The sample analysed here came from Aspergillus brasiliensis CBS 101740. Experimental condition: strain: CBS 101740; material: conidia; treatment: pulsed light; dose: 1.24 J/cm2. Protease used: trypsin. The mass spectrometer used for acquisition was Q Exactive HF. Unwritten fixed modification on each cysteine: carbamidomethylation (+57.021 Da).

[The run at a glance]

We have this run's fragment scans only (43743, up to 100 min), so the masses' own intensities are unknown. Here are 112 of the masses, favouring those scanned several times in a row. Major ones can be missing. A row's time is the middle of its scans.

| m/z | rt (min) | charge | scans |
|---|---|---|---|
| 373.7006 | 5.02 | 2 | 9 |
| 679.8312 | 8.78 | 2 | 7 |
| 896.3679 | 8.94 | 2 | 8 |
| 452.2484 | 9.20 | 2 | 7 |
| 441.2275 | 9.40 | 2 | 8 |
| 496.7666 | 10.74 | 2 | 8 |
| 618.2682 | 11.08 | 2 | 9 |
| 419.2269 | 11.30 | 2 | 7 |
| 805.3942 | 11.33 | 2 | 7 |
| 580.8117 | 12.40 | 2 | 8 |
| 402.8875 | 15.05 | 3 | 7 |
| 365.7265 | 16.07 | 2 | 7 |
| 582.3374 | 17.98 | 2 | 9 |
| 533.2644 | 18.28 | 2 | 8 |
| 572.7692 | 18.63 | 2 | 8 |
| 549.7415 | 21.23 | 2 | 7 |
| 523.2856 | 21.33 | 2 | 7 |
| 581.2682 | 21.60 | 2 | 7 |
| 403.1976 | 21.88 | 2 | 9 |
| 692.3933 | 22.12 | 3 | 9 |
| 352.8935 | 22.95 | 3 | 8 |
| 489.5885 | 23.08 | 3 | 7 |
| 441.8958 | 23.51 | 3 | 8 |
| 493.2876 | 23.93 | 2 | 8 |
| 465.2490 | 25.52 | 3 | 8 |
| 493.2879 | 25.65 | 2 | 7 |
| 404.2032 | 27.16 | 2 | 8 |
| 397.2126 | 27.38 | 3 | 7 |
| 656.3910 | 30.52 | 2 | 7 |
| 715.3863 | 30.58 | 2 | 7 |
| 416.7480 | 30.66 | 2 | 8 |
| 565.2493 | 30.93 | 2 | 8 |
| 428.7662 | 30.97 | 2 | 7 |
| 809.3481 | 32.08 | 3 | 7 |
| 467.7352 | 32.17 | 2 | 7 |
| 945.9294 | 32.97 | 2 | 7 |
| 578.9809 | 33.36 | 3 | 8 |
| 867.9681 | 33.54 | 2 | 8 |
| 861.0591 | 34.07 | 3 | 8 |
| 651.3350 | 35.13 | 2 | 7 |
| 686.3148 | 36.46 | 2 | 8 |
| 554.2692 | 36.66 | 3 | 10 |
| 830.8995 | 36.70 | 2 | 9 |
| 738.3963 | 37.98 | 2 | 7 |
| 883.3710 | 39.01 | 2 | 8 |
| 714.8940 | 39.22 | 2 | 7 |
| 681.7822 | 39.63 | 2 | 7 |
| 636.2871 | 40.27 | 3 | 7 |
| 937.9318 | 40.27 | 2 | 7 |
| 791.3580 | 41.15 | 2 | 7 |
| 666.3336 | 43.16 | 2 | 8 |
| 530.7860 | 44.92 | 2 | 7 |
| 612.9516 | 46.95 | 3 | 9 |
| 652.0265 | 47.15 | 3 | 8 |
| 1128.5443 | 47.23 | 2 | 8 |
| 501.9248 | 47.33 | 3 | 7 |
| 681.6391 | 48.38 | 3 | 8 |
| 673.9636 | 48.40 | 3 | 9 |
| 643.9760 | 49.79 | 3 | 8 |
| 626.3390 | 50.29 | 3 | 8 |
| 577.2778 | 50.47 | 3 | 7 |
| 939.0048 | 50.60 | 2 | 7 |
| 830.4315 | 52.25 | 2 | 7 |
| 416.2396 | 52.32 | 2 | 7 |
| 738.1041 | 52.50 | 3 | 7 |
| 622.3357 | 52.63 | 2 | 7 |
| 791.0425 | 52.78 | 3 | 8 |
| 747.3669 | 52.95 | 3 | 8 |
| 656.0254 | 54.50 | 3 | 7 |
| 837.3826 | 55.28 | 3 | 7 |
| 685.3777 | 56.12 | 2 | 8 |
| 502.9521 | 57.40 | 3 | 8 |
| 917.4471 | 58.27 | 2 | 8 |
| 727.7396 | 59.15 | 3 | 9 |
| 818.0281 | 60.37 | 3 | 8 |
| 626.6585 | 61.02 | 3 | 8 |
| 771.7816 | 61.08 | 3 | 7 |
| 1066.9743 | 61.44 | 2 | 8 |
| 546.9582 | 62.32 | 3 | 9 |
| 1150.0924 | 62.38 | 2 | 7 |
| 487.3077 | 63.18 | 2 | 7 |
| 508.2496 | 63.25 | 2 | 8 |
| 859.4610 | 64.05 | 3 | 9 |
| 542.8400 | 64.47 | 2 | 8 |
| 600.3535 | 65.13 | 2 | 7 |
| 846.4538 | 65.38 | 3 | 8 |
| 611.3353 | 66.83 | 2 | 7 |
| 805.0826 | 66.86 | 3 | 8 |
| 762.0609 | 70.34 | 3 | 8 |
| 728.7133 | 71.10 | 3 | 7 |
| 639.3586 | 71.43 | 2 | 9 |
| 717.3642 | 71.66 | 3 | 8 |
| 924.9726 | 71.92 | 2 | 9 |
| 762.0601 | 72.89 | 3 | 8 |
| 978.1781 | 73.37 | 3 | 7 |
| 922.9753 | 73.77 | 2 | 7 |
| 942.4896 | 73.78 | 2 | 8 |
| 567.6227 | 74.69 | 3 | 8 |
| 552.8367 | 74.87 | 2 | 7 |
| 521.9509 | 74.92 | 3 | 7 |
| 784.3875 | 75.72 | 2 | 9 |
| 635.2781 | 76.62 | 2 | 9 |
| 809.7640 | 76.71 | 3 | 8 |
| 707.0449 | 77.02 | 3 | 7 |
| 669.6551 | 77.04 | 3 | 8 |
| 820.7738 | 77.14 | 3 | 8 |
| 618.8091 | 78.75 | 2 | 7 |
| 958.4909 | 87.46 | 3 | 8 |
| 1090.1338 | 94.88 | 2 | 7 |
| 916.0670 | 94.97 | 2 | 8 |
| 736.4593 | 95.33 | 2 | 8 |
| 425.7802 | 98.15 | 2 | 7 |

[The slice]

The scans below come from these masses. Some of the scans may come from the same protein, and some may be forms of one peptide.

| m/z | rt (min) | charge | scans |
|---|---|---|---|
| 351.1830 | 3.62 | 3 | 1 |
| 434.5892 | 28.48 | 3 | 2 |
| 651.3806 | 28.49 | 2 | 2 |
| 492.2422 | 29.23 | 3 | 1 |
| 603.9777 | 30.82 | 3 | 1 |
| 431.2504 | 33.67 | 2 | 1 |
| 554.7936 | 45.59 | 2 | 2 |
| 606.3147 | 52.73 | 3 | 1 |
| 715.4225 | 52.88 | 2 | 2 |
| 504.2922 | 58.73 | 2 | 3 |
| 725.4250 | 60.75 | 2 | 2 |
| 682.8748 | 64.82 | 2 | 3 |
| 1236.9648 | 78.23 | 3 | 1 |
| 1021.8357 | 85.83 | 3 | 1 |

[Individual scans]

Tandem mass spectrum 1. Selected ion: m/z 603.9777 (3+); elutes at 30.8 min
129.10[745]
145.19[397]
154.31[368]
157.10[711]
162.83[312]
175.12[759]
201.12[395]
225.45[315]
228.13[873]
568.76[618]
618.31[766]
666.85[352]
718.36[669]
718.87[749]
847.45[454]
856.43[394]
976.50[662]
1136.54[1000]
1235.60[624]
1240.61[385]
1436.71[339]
Top candidate: VGAFSLVCESAEEKKR (confident, 99%)
Protein: Aspartate aminotransferase (ASPBRDRAFT_75586, A0A1L9UGV4)
Fragment matches:
1136.54: y9
228.13: b3
618.31: y10++
175.12: y1
718.87: y12++ iso1
129.10: a2
157.10: b2
718.36: y12++
976.50: y8
1235.60: y10
568.76: y9++
847.45: y7
201.12: SL internal

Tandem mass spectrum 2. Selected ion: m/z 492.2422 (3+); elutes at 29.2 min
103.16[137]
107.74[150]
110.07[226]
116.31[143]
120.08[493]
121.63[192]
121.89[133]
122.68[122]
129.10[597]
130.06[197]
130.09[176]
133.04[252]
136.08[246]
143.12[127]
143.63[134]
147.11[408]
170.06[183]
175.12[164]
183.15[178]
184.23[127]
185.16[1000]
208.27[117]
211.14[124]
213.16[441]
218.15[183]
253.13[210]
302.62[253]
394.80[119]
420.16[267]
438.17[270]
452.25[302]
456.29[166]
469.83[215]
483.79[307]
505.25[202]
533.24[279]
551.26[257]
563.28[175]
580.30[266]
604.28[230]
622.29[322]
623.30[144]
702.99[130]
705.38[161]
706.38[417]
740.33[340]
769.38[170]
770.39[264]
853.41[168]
Top candidate: EGHNIALCQSFAK (confident, 99%)
Protein: Aspartate aminotransferase (ASPBRDRAFT_75586, A0A1L9UGV4)
Fragment matches:
129.10: y1-H2O
120.08: Imm-F
147.11: y1
740.33: y6
622.29: b6
452.25: y4
533.24: b5-H2O
438.17: b4
420.16: b4-H2O
580.30: y5
551.26: b5
133.04: Imm-C(cam)
604.28: b6-H2O
110.07: Imm-H
218.15: y2
130.09: y1-NH3
563.28: y5-NH3
853.41: y7

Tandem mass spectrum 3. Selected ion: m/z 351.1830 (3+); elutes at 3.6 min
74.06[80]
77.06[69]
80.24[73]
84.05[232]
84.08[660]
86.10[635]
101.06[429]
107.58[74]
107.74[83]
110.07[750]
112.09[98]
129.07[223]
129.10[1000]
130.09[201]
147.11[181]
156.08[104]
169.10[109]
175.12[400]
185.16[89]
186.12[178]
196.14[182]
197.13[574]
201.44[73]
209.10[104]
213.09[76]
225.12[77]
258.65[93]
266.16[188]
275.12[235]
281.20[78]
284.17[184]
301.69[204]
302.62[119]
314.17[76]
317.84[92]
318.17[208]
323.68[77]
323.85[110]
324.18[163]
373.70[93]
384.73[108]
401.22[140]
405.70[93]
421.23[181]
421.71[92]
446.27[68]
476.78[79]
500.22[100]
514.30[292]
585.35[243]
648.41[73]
Top candidate: QIM[Oxidation]ELHHK (fairly confident, 95%)
Protein: Superoxide dismutase (ASPBRDRAFT_39460, A0A1L9URV2)
Fragment matches:
129.10: y1-H2O
110.07: Imm-H
84.08: Imm-K-NH3
86.10: Imm-L/I
84.05: Imm-E-H2O
130.09: y1-NH3
266.16: y2-H2O
284.17: y2
147.11: y1
421.23: y3
405.70: y6++
373.70: y6-CH4SO++
74.06: y1++
225.12: b2-NH3

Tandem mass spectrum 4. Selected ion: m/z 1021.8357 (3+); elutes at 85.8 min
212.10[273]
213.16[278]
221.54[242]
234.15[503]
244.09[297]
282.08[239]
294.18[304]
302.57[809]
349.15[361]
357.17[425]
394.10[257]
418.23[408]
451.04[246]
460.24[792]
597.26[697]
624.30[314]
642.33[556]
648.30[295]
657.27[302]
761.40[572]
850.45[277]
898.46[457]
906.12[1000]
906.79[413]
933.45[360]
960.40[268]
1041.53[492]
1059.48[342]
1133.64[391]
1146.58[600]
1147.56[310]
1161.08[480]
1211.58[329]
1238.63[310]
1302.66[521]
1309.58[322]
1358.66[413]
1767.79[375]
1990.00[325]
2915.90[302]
Top candidate: FSGGPPVSIDQIVSDFDGVTFHLSTPESK (fairly confident, 90%)
Protein: Arp2/3 complex 34 kDa subunit (ASPBRDRAFT_40167, A0A1L9UTK4)
Fragment matches:
460.24: y4
1146.58: y10
761.40: y7
642.33: b7
1302.66: y12
234.15: y2
898.46: y8
357.17: IDQ internal
349.15: b4
933.45: y17++
1211.58: y22++
294.18: PPV internal
212.10: GGP internal

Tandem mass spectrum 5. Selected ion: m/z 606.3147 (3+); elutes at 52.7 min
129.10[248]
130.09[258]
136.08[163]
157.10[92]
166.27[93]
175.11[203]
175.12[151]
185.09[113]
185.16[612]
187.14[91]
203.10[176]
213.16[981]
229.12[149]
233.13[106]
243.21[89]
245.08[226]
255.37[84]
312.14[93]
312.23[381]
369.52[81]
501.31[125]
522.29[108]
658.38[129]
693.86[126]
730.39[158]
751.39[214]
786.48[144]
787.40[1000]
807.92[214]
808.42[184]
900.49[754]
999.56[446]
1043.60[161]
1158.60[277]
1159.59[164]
Top candidate: TTLDEVDAADKLEQIR (fairly confident, 90%)
Protein: Probable Xaa-Pro aminopeptidase P (ASPBRDRAFT_57915, A0A1L9UA78)
Fragment matches:
1158.60: y10
751.39: y13++
807.92: y14++
175.11: a2
203.10: b2
1043.60: y9
175.12: y1
786.48: y6
693.86: y12++
185.09: b2-H2O
522.29: y9++

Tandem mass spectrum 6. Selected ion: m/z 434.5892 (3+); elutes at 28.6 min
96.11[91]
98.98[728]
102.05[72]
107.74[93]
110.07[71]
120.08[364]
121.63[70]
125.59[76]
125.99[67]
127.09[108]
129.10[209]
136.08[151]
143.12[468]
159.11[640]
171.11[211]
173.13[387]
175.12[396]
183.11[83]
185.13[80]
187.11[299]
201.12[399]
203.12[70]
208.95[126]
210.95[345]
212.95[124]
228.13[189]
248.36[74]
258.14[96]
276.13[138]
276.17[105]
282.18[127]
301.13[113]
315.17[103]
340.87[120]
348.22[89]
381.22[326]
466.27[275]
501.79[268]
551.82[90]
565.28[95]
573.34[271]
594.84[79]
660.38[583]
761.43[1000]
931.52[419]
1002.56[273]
Top candidate: ISVAGITSGNVKR (confident, 99%)
Protein: Aspartate aminotransferase (ASPBRDRAFT_75586, A0A1L9UGV4)
Fragment matches:
761.43: y7
159.11: SV-CO internal
660.38: y6
143.12: VA-CO internal
931.52: y9
201.12: b2
175.12: y1
173.13: a2
381.22: y7++
187.11: SV internal
466.27: y9++
1002.56: y10
573.34: y5
501.79: y10++
171.11: VA internal
228.13: VAG internal
282.18: b3-H2O
315.17: SVAG internal
258.14: SVA internal
183.11: b2-H2O
594.84: y12++

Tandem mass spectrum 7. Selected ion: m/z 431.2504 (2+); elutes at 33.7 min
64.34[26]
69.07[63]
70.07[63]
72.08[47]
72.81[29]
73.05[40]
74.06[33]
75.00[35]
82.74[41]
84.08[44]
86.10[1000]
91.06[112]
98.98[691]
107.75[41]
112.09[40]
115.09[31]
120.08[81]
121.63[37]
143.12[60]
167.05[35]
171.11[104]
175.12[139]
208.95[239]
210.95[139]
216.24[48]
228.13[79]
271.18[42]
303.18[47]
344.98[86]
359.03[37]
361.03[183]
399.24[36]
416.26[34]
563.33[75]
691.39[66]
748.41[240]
Top candidate: IGGAFLQR (confident, 99%)
Protein: Aspartate aminotransferase (ASPBRDRAFT_75586, A0A1L9UGV4)
Fragment matches:
86.10: Imm-L/I
748.41: y7
175.12: y1
171.11: b2
120.08: Imm-F
228.13: b3
563.33: y4
691.39: y6
143.12: a2
303.18: y2
112.09: Imm-R-NH3
399.24: y3-NH3
416.26: y3

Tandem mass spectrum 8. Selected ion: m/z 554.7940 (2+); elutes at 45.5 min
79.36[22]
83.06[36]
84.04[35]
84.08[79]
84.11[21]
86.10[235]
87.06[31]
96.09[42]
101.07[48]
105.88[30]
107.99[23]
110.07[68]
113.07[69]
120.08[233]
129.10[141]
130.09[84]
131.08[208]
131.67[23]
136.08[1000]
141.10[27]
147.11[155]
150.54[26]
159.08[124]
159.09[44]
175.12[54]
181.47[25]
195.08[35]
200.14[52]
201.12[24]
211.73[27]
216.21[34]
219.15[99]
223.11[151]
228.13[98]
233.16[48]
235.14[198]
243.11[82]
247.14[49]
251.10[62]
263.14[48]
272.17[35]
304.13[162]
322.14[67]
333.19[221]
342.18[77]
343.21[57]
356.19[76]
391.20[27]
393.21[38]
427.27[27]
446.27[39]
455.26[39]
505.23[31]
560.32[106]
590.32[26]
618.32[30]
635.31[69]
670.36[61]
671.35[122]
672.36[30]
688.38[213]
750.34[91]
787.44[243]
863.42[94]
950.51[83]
Top candidate: ASYVQNIWK (confident, 99%)
Protein: Superoxide dismutase (ASPBRDRAFT_39460, A0A1L9URV2)
Fragment matches:
136.08: Imm-Y
787.44: y6
86.10: Imm-L/I
333.19: y2
688.38: y5
131.08: a2
235.14: YV-CO internal
304.13: b3-H2O
147.11: y1
223.11: SY-CO internal
129.10: y1-H2O
159.08: b2
671.35: y5-NH3
560.32: y4
228.13: VQ internal
130.09: y1-NH3
950.51: y7
243.11: QN internal
84.08: Imm-K-NH3
342.18: VQN internal
356.19: QNI internal
322.14: b3
251.10: SY internal
200.14: VQ-CO internal
263.14: YV internal
101.07: Imm-Q
159.09: Imm-W
446.27: y3
455.26: VQNI internal
84.04: Imm-Q-NH3
87.06: Imm-N
391.20: YVQ internal

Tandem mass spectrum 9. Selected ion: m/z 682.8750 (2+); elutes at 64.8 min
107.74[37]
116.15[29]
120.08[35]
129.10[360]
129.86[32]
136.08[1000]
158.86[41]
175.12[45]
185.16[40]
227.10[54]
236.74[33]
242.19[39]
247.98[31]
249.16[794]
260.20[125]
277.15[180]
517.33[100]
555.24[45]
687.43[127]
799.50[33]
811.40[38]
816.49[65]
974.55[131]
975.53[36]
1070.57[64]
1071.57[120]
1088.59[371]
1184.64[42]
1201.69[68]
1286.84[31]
Top candidate: YLNGTEGLGSLKL (confident, 99%)
Protein: Superoxide dismutase (ASPBRDRAFT_39460, A0A1L9URV2)
Fragment matches:
136.08: Imm-Y
249.16: a2
1088.59: y11
277.15: b2
974.55: y10
687.43: y7
260.20: y2
1071.57: y11-NH3
517.33: y5
1201.69: y12
1184.64: y12-NH3
242.19: y2-H2O

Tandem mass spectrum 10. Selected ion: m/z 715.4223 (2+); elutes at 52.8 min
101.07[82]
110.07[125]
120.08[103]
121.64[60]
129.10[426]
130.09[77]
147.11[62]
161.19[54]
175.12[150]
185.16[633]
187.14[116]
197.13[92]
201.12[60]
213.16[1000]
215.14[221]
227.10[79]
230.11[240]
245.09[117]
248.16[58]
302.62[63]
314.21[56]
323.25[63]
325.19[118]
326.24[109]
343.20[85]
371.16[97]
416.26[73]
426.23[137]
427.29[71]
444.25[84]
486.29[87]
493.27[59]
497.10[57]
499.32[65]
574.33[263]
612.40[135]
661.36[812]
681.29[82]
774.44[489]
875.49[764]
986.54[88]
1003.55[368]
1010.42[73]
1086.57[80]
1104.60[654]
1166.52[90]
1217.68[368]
Top candidate: LVITQTISGTGALR (confident, 99%)
Protein: Aspartate aminotransferase (ASPBRDRAFT_75586, A0A1L9UGV4)
Fragment matches:
213.16: b2
661.36: y7
875.49: y9
1104.60: y11
185.16: a2
774.44: y8
1003.55: y10
1217.68: y12
574.33: y6
230.11: TQ internal
215.14: IT internal
175.12: y1
325.19: ITQ-H2O internal
187.14: IT-CO internal
326.24: b3
197.13: IT-H2O internal
343.20: ITQ internal
444.25: ITQT internal
101.07: Imm-Q
416.26: y4
427.29: b4
201.12: IS internal
493.27: y10-H2O++
314.21: VIT internal

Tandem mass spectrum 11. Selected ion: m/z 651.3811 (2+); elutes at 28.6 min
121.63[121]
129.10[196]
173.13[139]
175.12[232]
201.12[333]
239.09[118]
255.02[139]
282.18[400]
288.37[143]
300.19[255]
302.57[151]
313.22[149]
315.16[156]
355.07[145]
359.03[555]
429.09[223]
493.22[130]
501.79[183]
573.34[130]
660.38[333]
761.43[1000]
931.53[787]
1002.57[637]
Same neutral mass as scan 6, at another charge and at about the same time. Recurring here: scan 6's b2, y1, y5, y6, y7, y9, y10 and y10++.
Top candidate: ISVAGITSGNVKR (confident, 99%)
Protein: Aspartate aminotransferase (ASPBRDRAFT_75586, A0A1L9UGV4)
Fragment matches:
761.43: y7
931.53: y9
1002.57: y10
282.18: b3-H2O
201.12: b2
660.38: y6
300.19: b3
175.12: y1
501.79: y10++
315.16: SVAG internal
173.13: a2
573.34: y5

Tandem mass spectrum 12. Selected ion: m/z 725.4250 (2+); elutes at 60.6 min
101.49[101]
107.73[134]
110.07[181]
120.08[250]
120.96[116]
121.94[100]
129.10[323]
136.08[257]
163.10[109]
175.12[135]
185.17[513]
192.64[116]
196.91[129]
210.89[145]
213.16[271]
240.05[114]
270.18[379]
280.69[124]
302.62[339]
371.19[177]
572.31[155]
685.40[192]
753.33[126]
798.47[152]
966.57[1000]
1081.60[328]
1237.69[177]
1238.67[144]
Top candidate: IVGVDPALITPAGAR (confident, 99%)
Protein: Probable Xaa-Pro aminopeptidase P (ASPBRDRAFT_57915, A0A1L9UA78)
Fragment matches:
966.57: y10
185.17: a2
270.18: b3
1081.60: y11
213.16: b2
685.40: y7
1237.69: y13
371.19: VGVD internal
572.31: y6
798.47: y8
175.12: y1

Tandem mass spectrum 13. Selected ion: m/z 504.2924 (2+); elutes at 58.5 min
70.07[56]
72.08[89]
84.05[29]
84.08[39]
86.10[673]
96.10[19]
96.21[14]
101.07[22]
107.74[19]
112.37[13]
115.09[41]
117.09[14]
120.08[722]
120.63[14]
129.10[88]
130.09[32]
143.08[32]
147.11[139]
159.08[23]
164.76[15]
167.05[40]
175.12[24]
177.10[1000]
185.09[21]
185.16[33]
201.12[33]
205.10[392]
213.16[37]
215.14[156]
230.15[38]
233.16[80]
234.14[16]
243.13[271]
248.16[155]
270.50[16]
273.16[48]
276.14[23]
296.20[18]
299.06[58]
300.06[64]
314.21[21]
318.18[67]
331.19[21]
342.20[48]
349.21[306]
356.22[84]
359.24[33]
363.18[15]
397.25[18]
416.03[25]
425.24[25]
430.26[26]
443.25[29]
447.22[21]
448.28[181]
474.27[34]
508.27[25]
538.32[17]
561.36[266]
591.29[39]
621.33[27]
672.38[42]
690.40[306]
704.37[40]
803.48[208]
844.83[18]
Top candidate: GFLEIVTTK (confident, 99%)
Protein: Superoxide dismutase (ASPBRDRAFT_39460, A0A1L9URV2)
Fragment matches:
177.10: a2
120.08: Imm-F
86.10: Imm-L/I
205.10: b2
349.21: y3
690.40: y6
243.13: LE internal
561.36: y5
803.48: y7
448.28: y4
215.14: LE-CO internal
248.16: y2
147.11: y1
72.08: Imm-V
129.10: y1-H2O
356.22: LEI internal
318.18: b3
342.20: EIV internal
84.08: Imm-K-NH3
230.15: y2-H2O
213.16: IV internal
201.12: VT internal
185.16: IV-CO internal
130.09: y1-NH3
84.05: Imm-E-H2O
430.26: y4-H2O
314.21: IVT internal
447.22: b4
331.19: y3-H2O
296.20: IVT-H2O internal

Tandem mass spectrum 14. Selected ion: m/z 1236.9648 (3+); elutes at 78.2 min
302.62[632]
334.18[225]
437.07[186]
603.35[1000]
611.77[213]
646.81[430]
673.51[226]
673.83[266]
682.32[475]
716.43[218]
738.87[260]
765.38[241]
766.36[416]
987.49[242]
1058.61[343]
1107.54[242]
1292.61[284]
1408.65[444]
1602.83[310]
Top candidate: HHQTYVNNLNAALASQASALDSNDITQLISIQQK picked at isotope +2 (fairly confident, 85%); something else (doubtful, 15%)
Protein: Superoxide dismutase (ASPBRDRAFT_39460, A0A1L9URV2)
Fragment matches:
603.35: y5
682.32: b12++
646.81: b11++
766.36: b6
1058.61: y9
1602.83: y14
1292.61: b11
738.87: b13++
1107.54: b9
987.49: b19-H2O++
765.38: b14-H2O++
716.43: y6

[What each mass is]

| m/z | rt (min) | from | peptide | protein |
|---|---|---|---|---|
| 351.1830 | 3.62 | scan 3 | QIM[Oxidation]ELHHK | Superoxide dismutase (A0A1L9URV2) |
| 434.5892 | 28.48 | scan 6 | ISVAGITSGNVKR | Aspartate aminotransferase (A0A1L9UGV4) |
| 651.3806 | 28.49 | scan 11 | ISVAGITSGNVKR | Aspartate aminotransferase (A0A1L9UGV4) |
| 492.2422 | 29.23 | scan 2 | EGHNIALCQSFAK | Aspartate aminotransferase (A0A1L9UGV4) |
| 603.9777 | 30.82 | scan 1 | VGAFSLVCESAEEKKR | Aspartate aminotransferase (A0A1L9UGV4) |
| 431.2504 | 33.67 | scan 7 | IGGAFLQR | Aspartate aminotransferase (A0A1L9UGV4) |
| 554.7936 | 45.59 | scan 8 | ASYVQNIWK | Superoxide dismutase (A0A1L9URV2) |
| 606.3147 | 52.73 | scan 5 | TTLDEVDAADKLEQIR | Probable Xaa-Pro aminopeptidase P (A0A1L9UA78) |
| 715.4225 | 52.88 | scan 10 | LVITQTISGTGALR | Aspartate aminotransferase (A0A1L9UGV4) |
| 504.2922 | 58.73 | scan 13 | GFLEIVTTK | Superoxide dismutase (A0A1L9URV2) |
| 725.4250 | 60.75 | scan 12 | IVGVDPALITPAGAR | Probable Xaa-Pro aminopeptidase P (A0A1L9UA78) |
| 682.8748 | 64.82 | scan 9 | YLNGTEGLGSLKL | Superoxide dismutase (A0A1L9URV2) |
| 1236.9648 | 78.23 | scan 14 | HHQTYVNNLNAALASQASALDSNDITQLISIQQK picked at isotope +2 | Superoxide dismutase (A0A1L9URV2) |
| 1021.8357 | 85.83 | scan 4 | FSGGPPVSIDQIVSDFDGVTFHLSTPESK | Arp2/3 complex 34 kDa subunit (A0A1L9UTK4) |

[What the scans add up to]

- Scans 1, 2, 6, 7, 10 and 11: 5 peptides of Aspartate aminotransferase (ASPBRDRAFT_75586, A0A1L9UGV4). These scans cover residues 125-146, 266-278, 287-302 and 407-419 of its 429 residues.
- Scans 3, 8, 9, 13 and 14: 5 peptides of Superoxide dismutase (ASPBRDRAFT_39460, A0A1L9URV2). These scans cover residues 24-31, 33-66, 141-149, 179-187 and 198-210 of its 210 residues.
- Scans 5 and 12: 2 peptides of Probable Xaa-Pro aminopeptidase P (ASPBRDRAFT_57915, A0A1L9UA78). These scans cover residues 111-125 and 349-364 of its 1769 residues.